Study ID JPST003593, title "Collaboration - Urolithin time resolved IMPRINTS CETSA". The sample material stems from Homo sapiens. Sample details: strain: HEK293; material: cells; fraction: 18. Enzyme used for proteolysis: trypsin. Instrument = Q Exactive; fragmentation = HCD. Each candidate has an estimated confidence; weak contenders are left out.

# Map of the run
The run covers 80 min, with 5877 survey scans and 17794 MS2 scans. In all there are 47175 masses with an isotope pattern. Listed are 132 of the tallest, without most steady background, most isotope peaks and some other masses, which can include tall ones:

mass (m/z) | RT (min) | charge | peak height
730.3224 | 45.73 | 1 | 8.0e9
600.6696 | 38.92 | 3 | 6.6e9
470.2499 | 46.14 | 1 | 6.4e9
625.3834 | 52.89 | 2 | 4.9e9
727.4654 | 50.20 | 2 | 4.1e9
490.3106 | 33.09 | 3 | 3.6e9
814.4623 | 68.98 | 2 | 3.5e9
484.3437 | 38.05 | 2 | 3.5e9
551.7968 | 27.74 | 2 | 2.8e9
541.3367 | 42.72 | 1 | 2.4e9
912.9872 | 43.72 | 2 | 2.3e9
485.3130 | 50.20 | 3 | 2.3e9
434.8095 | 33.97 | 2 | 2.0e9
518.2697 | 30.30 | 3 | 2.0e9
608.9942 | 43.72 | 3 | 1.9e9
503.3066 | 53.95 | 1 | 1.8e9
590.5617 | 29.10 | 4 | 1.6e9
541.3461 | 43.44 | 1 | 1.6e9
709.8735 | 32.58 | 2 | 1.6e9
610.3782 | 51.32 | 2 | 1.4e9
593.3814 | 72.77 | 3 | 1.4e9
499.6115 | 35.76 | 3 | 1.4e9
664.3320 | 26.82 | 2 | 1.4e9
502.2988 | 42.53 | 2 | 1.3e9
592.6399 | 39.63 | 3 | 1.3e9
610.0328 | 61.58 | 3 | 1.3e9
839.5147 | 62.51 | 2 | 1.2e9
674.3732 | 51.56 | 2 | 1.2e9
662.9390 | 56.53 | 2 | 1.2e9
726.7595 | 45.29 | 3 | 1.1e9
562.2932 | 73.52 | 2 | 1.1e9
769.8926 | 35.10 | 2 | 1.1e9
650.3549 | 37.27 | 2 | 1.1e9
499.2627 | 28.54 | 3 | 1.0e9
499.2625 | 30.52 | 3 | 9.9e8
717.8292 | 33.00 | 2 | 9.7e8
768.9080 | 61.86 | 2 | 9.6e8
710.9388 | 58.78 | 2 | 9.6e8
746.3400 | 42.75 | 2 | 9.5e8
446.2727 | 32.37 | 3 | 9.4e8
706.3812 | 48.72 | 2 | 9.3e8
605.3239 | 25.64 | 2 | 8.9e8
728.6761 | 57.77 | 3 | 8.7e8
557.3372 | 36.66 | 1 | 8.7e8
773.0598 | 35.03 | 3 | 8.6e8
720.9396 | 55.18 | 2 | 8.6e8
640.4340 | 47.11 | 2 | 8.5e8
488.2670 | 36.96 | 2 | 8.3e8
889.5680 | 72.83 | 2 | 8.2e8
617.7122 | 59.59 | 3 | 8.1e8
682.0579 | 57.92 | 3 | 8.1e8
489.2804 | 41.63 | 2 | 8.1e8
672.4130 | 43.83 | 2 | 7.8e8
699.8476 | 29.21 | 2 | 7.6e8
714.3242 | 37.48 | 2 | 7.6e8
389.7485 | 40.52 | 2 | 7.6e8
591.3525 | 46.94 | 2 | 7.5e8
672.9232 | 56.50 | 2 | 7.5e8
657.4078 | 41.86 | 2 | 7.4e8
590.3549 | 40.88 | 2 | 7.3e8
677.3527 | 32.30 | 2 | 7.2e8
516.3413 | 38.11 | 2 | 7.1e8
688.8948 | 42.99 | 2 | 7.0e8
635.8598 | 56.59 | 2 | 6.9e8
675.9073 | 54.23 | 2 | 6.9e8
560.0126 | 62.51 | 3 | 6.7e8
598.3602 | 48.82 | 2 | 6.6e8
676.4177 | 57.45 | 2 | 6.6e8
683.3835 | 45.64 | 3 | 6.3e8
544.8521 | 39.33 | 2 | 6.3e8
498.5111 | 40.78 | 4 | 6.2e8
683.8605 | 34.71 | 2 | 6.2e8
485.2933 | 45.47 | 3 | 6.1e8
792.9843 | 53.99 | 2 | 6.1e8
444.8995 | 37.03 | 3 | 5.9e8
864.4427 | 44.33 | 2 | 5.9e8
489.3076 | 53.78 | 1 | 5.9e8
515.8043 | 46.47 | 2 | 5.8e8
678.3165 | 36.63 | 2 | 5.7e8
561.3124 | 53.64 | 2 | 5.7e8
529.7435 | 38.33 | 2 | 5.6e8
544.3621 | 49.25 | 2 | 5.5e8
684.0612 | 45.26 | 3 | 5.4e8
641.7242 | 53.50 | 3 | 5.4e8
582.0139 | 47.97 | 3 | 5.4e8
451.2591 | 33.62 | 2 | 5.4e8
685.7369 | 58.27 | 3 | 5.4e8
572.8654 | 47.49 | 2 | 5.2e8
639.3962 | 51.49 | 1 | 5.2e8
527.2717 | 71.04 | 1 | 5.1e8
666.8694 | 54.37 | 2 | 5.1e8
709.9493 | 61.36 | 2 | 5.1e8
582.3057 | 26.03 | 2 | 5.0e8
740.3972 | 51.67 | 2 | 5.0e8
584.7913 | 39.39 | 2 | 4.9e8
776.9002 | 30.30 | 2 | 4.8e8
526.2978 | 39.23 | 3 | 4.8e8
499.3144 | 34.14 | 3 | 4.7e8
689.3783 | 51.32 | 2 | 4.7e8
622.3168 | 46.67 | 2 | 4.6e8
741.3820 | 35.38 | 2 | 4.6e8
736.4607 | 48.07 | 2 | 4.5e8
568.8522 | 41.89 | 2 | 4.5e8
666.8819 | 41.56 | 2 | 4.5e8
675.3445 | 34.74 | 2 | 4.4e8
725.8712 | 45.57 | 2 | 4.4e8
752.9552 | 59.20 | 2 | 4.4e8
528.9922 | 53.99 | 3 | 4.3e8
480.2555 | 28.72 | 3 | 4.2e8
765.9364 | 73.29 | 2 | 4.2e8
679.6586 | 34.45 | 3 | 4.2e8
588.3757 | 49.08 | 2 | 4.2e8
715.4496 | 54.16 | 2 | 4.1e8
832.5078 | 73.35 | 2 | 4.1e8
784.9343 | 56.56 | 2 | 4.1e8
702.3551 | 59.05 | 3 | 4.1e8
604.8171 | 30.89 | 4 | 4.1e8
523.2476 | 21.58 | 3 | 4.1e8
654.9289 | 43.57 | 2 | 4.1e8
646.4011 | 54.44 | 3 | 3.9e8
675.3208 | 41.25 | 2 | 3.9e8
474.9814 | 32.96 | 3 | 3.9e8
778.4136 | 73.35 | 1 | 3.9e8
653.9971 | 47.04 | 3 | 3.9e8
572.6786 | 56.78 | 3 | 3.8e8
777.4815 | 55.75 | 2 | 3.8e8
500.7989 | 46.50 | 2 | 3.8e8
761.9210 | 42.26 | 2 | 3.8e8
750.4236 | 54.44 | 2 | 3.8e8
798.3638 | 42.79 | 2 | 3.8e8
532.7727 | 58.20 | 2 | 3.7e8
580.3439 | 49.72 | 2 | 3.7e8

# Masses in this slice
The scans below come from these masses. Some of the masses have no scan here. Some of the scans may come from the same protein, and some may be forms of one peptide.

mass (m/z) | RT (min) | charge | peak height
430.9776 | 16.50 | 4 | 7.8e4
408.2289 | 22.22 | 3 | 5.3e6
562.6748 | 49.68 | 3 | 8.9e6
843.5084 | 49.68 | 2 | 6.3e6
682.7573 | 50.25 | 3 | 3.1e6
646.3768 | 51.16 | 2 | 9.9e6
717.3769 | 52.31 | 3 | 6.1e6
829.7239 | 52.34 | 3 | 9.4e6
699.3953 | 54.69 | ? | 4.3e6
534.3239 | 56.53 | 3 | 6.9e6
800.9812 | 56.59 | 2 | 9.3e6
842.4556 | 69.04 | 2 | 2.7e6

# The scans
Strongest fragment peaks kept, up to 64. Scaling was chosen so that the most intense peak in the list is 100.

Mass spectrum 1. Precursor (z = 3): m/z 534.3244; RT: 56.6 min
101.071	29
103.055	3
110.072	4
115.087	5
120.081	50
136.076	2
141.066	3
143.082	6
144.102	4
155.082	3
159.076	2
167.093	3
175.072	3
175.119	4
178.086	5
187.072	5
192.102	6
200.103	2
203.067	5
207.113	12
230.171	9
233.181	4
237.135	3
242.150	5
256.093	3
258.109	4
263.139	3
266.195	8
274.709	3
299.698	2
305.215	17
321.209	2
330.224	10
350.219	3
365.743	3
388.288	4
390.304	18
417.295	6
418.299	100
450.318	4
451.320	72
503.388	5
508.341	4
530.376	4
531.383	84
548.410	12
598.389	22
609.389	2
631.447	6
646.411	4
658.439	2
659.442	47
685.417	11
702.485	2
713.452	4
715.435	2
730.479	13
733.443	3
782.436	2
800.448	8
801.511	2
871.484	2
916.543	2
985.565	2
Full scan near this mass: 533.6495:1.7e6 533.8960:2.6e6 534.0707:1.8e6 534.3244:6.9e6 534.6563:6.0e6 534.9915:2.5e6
Fragment matches: 451.320 is y1 +K(tmtpro), 598.389 is y2 +F, 299.698 is y2++, 685.417 is y3 +S, 800.448 is y4 +D, 871.484 is y5 +A, 418.299 is b1 +(tmtpro)-L, 531.383 is b2 +L, 659.442 is b3 +Q, 730.479 is b4 +A, 801.511 is b5 +A, 916.543 is b6 +D, 782.436 is y4-H2O, 713.452 is b4-NH3, 985.565 is b7-H2O, 390.304 is a1, 503.388 is a2, 631.447 is a3, 702.485 is a4, 115.087 is internal-AA-CO, 143.082 is internal-AA, 159.076 is internal-AD-CO, 175.072 is internal-DS-CO, 187.072 is internal-AD, 200.103 is internal-QA, 203.067 is internal-DS, 242.150 is internal-LQ, 258.109 is internal-AAD, 101.071 is imm(Q), 120.081 is imm(F), 305.215 is cleaved tag
Likeliest peptide: (tmtpro)-LLQAADSFK(tmtpro) (confidence 0.99)

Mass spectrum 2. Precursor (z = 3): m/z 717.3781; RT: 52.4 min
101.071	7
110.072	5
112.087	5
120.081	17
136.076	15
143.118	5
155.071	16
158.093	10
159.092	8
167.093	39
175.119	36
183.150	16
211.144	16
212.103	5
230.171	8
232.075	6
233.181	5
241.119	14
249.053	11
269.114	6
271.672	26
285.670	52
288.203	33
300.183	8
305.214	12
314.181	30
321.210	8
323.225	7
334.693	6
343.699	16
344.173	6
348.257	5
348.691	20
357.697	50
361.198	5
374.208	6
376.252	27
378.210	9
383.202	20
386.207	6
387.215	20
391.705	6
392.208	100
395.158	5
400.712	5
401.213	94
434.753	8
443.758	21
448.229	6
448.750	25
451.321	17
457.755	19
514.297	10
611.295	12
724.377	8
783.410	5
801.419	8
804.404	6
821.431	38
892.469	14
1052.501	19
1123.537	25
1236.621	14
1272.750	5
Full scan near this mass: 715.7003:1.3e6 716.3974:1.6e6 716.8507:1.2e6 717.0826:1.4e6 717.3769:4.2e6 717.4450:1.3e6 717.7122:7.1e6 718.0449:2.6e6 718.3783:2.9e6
Fragment matches: 175.119 is y1 +R, 361.198 is y2 +W, 448.229 is y3 +S, 611.295 is y4 +Y, 724.377 is y5 +L, 821.431 is y6 +P, 892.469 is y7 +A, 1052.501 is y8 +C(cam), 1123.537 is y9 +A, 1236.621 is y10 +L, 376.252 is b1 +(tmtpro)-A, 285.670 is b2++ +H(cam), 314.181 is b3++ +G, 357.697 is b4++ +S, 801.419 is b5 +S, 401.213 is b5++, 457.755 is b6++ +I, 514.297 is b7++ +L, 158.093 is y1-NH3, 344.173 is y2-NH3, 804.404 is y6-NH3, 348.691 is b4-H2O++, 783.410 is b5-H2O, 392.208 is b5-H2O++, 448.750 is b6-H2O++, 348.257 is a1, 183.150 is internal-PL-CO, 211.144 is internal-PL, 232.075 is internal-AC(cam), 374.208 is internal-PLY, 110.072 is imm(H), 112.087 is imm(R-NH3), 136.076 is imm(Y), 159.092 is imm(W), 305.214 is cleaved tag
Likeliest peptide: (tmtpro)-AH(cam)GSSILAC(cam)APLYSWR (confidence 0.90)

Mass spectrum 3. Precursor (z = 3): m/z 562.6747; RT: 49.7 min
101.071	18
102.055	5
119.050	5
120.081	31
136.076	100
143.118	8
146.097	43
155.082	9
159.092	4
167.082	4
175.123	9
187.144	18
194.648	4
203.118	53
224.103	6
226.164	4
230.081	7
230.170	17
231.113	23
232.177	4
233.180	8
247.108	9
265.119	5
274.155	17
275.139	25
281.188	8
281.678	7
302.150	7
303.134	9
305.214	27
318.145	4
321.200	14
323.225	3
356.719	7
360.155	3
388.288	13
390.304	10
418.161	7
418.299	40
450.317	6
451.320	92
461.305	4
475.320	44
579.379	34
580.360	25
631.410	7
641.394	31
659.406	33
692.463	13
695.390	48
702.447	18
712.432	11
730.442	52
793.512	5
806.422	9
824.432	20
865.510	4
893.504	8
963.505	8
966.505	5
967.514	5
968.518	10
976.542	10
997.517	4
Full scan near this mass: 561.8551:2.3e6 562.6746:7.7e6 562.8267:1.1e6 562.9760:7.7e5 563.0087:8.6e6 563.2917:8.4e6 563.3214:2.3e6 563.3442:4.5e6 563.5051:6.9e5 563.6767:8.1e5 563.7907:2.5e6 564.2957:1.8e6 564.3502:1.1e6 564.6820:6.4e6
Fragment matches: 451.320 is y1 +K(tmtpro), 226.164 is y1++, 579.379 is y2 +Q, 692.463 is y3 +L, 793.512 is y4 +T, 418.299 is b1 +(tmtpro)-L, 475.320 is b2 +G, 659.406 is b4 +PS, 730.442 is b5 +A, 893.504 is b6 +Y, 281.678 is y2-NH3++, 641.394 is b4-H2O, 712.432 is b5-H2O, 976.542 is b7-H2O, 390.304 is a1, 631.410 is a4, 702.447 is a5, 865.510 is a6, 155.082 is internal-GP, 247.108 is internal-YT-H2O, 265.119 is internal-YT, 101.071 is imm(Q), 136.076 is imm(Y), 305.214 is cleaved tag
Likeliest peptide: (tmtpro)-LGPSAYTLQK(tmtpro) (confidence 0.99)

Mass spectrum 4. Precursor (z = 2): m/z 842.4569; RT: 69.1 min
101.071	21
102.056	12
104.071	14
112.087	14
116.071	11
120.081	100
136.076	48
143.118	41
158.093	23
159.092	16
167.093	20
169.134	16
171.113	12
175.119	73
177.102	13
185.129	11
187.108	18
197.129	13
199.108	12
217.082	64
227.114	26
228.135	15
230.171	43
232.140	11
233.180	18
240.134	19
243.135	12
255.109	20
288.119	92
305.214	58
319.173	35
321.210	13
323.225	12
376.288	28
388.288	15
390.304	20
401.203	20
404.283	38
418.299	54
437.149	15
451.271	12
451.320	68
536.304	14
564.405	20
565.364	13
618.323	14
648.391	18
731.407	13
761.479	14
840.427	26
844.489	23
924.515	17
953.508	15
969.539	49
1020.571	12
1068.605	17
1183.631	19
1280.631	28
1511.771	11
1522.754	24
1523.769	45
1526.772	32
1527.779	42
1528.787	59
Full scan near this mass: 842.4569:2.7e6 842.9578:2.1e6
Fragment matches: 175.119 is y1 +R, 232.140 is y2 +G, 319.173 is y3 +S, 618.323 is y6 +GLE, 731.407 is y7 +L, 844.489 is y8 +L, 1280.631 is y11 +FC(cam)E, 404.283 is b1 +(tmtpro)-V, 840.427 is b4 +FC(cam)E, 953.508 is b5 +L, 158.093 is y1-NH3, 376.288 is a1, 437.149 is internal-FC(cam)E, 102.056 is imm(E), 112.087 is imm(R-NH3), 120.081 is imm(F), 305.214 is cleaved tag
Likeliest peptide: (tmtpro)-VFC(cam)ELLGLESGR (confidence 0.99)

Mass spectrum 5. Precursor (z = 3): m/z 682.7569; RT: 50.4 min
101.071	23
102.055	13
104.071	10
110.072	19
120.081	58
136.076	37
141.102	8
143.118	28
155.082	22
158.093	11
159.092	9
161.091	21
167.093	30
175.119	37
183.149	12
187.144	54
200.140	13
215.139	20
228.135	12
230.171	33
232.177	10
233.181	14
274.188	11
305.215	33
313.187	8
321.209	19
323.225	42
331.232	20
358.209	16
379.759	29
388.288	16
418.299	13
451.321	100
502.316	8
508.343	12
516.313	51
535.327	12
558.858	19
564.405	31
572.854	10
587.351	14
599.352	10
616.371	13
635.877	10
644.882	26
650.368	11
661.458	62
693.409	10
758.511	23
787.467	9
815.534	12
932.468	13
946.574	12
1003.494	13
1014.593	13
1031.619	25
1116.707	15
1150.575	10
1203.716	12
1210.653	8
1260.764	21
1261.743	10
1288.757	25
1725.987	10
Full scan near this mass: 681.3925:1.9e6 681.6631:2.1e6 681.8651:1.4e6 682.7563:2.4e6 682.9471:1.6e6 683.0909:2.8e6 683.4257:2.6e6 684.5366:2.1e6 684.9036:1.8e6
Fragment matches: 451.321 is y1 +K(tmtpro), 564.405 is y2 +L, 661.458 is y3 +P, 331.232 is y3++, 758.511 is y4 +P, 379.759 is y4++, 815.534 is y5 +G, 418.299 is b1 +(tmtpro)-L, 1031.619 is b6, 516.313 is b6++, 572.854 is b7++ +I, 616.371 is b8++ +S, 1288.757 is b9 +G, 644.882 is b9++, 693.409 is b10++ +P, 787.467 is b4-NH3, 1014.593 is b6-NH3, 635.877 is b9-H2O++, 1260.764 is a9, 102.055 is imm(E), 305.215 is cleaved tag
Likeliest peptide: (tmtpro)-LRETLNISGPPLK(tmtpro) (confidence 0.99)

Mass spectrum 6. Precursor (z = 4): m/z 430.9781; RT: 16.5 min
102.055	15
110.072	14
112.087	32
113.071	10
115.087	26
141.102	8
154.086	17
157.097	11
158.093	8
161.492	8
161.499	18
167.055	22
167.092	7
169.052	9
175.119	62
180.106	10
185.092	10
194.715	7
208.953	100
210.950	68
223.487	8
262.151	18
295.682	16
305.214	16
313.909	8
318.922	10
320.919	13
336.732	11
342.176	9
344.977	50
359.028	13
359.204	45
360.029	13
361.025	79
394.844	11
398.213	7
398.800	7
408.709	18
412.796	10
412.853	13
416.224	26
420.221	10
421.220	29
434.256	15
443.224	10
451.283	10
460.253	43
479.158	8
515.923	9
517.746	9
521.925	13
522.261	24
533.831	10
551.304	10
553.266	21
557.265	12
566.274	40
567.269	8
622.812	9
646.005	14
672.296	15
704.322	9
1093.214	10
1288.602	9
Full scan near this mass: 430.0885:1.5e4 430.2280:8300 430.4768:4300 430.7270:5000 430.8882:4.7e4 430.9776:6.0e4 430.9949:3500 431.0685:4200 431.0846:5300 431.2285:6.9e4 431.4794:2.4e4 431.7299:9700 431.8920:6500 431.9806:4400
Fragment matches: 175.119 is y1 +R, 262.151 is y2 +S, 359.204 is y3 +P, 180.106 is y3++, 460.253 is y4 +T, 704.322 is y6 +ED, 517.746 is y9++ +SSR, 566.274 is y10++ +P, 434.256 is b1 +(tmtpro)-E, 295.682 is b2++ +R, 421.220 is b8+++, 158.093 is y1-NH3, 342.176 is y3-NH3, 443.224 is y4-NH3, 557.265 is y5-H2O, 622.812 is b8-NH3++, 672.296 is internal-PSSRED, 102.055 is imm(E), 112.087 is imm(R-NH3), 305.214 is cleaved tag
Likeliest peptide: (tmtpro)-ERPSSREDTPSR (confidence 0.99)

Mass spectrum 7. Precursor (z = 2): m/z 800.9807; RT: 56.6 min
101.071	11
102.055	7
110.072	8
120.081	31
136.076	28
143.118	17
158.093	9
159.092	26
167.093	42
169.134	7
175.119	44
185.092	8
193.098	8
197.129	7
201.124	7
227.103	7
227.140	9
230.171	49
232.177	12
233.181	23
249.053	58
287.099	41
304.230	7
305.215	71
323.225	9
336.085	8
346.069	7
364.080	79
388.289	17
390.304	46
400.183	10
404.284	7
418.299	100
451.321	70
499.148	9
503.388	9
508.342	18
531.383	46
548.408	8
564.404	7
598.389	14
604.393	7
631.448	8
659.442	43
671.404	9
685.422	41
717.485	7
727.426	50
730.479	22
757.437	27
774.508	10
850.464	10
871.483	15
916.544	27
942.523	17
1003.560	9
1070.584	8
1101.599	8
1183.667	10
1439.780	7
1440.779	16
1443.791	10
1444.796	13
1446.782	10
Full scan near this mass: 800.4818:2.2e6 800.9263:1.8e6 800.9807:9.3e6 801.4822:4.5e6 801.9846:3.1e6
Same neutral mass as scan 1, in a different charge state and at about the same time. Shared peaks include that scan's b2, b3, b4, b6, y1, y2, y3 and y5.
Fragment matches: 451.321 is y1 +K(tmtpro), 598.389 is y2 +F, 685.422 is y3 +S, 871.483 is y5 +AD, 942.523 is y6 +A, 1070.584 is y7 +Q, 1183.667 is y8 +L, 418.299 is b1 +(tmtpro)-L, 531.383 is b2 +L, 659.442 is b3 +Q, 730.479 is b4 +A, 916.544 is b6 +AD, 390.304 is a1, 503.388 is a2, 631.448 is a3, 101.071 is imm(Q), 120.081 is imm(F), 305.215 is cleaved tag
Likeliest peptide: (tmtpro)-LLQAADSFK(tmtpro) (confidence 0.99)

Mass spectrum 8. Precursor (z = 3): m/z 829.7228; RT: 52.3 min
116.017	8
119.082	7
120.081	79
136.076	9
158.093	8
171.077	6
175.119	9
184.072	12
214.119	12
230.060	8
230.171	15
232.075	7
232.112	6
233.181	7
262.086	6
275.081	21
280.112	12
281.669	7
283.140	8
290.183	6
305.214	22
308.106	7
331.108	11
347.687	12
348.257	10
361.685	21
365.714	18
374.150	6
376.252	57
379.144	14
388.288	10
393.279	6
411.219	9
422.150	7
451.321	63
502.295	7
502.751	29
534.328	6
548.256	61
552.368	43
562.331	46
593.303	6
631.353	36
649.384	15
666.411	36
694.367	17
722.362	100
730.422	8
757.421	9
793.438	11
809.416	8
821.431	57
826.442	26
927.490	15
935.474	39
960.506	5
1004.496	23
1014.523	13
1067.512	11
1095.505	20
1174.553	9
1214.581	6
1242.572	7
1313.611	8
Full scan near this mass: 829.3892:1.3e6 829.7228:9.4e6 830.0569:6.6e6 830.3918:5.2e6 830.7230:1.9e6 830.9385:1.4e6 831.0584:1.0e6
Fragment matches: 451.321 is y1 +K(tmtpro), 552.368 is y2 +T, 666.411 is y3 +N, 826.442 is y4 +C(cam), 927.490 is y5 +T, 1014.523 is y6 +S, 1174.553 is y7 +C(cam), 376.252 is b1 +(tmtpro)-A, 562.331 is b2 +W, 722.362 is b3 +C(cam), 821.431 is b4 +V, 935.474 is b5 +N, 1095.505 is b6 +C(cam), 1242.572 is b7 +F, 1313.611 is b8 +A, 649.384 is y3-NH3, 809.416 is y4-NH3, 348.257 is a1, 694.367 is a3, 793.438 is a4, 1067.512 is a6, 1214.581 is a7, 214.119 is internal-VN, 232.075 is internal-AC(cam), 262.086 is internal-TC(cam), 275.081 is internal-NC(cam), 280.112 is internal-C(cam)F-CO, 308.106 is internal-C(cam)F, 374.150 is internal-C(cam)VN, 379.144 is internal-C(cam)FA, 422.150 is internal-NC(cam)F, 120.081 is imm(F), 305.214 is cleaved tag
Likeliest peptide: (tmtpro)-AWC(cam)VNC(cam)FAC(cam)STC(cam)NTK(tmtpro) (confidence 0.99)

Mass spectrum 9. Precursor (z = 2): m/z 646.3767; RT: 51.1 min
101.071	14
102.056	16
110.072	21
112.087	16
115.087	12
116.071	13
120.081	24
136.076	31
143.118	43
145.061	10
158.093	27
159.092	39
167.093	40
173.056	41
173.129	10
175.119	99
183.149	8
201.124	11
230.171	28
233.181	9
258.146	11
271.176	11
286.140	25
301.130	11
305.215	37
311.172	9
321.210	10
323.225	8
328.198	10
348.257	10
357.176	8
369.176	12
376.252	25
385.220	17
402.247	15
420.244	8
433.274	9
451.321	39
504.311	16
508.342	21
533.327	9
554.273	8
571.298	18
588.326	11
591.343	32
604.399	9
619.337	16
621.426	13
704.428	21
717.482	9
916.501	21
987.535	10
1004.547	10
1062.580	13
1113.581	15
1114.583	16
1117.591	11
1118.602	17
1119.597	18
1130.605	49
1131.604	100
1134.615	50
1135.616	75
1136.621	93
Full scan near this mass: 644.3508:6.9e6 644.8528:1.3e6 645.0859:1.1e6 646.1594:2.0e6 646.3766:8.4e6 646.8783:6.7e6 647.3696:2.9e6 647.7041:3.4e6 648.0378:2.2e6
Fragment matches: 175.119 is y1 +R, 402.247 is y4 +GGL, 588.326 is y5 +W, 916.501 is y9, 376.252 is b1 +(tmtpro)-A, 433.274 is b2 +G, 504.311 is b3 +A, 591.343 is b4 +S, 704.428 is b5 +L, 1004.547 is b8 +WGG, 158.093 is y1-NH3, 271.176 is y2-NH3, 328.198 is y3-NH3, 385.220 is y4-NH3, 571.298 is y5-NH3, 348.257 is a1, 301.130 is internal-WGG, 112.087 is imm(R-NH3), 159.092 is imm(W), 305.215 is cleaved tag
Likeliest peptide: (tmtpro)-AGASLWGGLR (confidence 0.99)

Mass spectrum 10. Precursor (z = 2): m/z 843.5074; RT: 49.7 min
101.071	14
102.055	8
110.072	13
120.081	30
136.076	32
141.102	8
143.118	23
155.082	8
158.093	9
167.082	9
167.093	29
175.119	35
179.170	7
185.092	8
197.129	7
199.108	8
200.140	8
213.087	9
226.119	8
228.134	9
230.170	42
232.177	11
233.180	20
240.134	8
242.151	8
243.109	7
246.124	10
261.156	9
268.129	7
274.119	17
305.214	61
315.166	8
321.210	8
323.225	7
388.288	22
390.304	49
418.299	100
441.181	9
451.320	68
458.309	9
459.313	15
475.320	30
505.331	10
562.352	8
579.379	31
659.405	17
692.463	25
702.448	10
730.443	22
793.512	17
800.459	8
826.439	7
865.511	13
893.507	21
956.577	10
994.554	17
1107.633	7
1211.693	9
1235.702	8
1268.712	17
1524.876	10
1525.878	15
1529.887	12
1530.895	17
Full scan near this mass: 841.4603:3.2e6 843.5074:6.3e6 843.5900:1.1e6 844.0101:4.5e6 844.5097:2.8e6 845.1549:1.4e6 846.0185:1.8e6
Same neutral mass as scan 3, in a different charge state and at about the same time. Recurring here: scan 3's b2, b4, b5, b6, y1, y2, y3 and y4.
Fragment matches: 451.320 is y1 +K(tmtpro), 579.379 is y2 +Q, 692.463 is y3 +L, 793.512 is y4 +T, 956.577 is y5 +Y, 1211.693 is y8 +PSA, 1268.712 is y9 +G, 418.299 is b1 +(tmtpro)-L, 475.320 is b2 +G, 659.405 is b4 +PS, 730.443 is b5 +A, 893.507 is b6 +Y, 994.554 is b7 +T, 1107.633 is b8 +L, 1235.702 is b9 +Q, 562.352 is y2-NH3, 390.304 is a1, 702.448 is a5, 865.511 is a6, 155.082 is internal-GP, 167.082 is internal-PS-H2O, 185.092 is internal-PS, 242.151 is internal-LQ, 101.071 is imm(Q), 136.076 is imm(Y), 305.214 is cleaved tag
Likeliest peptide: (tmtpro)-LGPSAYTLQK(tmtpro) (confidence 0.99)

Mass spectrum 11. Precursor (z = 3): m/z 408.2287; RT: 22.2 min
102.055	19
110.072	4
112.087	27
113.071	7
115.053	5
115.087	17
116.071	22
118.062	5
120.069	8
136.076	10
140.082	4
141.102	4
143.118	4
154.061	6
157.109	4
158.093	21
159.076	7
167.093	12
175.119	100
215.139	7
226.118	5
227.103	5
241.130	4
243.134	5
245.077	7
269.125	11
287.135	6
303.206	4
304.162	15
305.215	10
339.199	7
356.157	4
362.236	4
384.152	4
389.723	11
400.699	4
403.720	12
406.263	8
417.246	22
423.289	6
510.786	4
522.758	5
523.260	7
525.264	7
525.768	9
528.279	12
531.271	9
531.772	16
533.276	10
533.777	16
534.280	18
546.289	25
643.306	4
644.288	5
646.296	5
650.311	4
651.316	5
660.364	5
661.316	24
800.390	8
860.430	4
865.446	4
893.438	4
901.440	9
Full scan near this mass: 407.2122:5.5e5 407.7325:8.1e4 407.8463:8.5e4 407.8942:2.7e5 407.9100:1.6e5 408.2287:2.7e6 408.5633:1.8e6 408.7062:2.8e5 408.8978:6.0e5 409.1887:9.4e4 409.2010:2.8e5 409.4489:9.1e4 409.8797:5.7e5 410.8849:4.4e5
Fragment matches: 175.119 is y1 +R, 304.162 is y2 +E, 417.246 is y3 +L, 546.289 is y4 +E, 661.316 is y5 +D, 406.263 is b1 +(tmtpro)-T, 339.199 is b3++ +RD, 403.720 is b4++ +E, 157.109 is y1-H2O, 158.093 is y1-NH3, 287.135 is y2-NH3, 528.279 is y4-H2O, 643.306 is y5-H2O, 644.288 is y5-NH3, 800.390 is y6-NH3, 400.699 is y6-NH3++, 660.364 is b3-NH3, 215.139 is internal-EL-CO, 243.134 is internal-EL, 245.077 is internal-DE, 102.055 is imm(E), 112.087 is imm(R-NH3), 305.215 is cleaved tag
Likeliest peptide: (tmtpro)-TRDELER (confidence 0.99)

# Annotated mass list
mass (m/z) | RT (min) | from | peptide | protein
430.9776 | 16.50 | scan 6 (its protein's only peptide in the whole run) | (tmtpro)-ERPSSREDTPSR | TJP2 (rests on one peptide)
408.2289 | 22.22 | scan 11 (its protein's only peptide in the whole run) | (tmtpro)-TRDELER | NF2 (or a close relative) (rests on one peptide)
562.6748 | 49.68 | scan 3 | (tmtpro)-LGPSAYTLQK(tmtpro) | TRMU
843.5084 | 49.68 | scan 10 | (tmtpro)-LGPSAYTLQK(tmtpro) | TRMU
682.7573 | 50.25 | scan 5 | (tmtpro)-LRETLNISGPPLK(tmtpro) | LAP3
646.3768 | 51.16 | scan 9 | (tmtpro)-AGASLWGGLR | ITGA5
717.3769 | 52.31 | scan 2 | (tmtpro)-AH(cam)GSSILAC(cam)APLYSWR | ITGA5
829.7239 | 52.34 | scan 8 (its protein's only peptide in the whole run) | (tmtpro)-AWC(cam)VNC(cam)FAC(cam)STC(cam)NTK(tmtpro) | LIMS1 (rests on one peptide)
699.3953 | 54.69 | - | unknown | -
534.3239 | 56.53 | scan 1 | (tmtpro)-LLQAADSFK(tmtpro) | TRMU
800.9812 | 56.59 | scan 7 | (tmtpro)-LLQAADSFK(tmtpro) | TRMU
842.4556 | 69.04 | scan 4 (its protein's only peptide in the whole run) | (tmtpro)-VFC(cam)ELLGLESGR | MYO5C (rests on one peptide)

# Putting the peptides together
- Scans 1, 3, 7 and 10: 2 peptides of Mitochondrial tRNA-specific 2-thiouridylase 1 (TRMU, O75648). These scans cover residues 163-171 and 386-395 of its 421 residues.
- Scans 2 and 9: 2 peptides of Integrin alpha-5 (ITGA5, P08648). These scans cover residues 148-163 and 739-748 of its 1049 residues.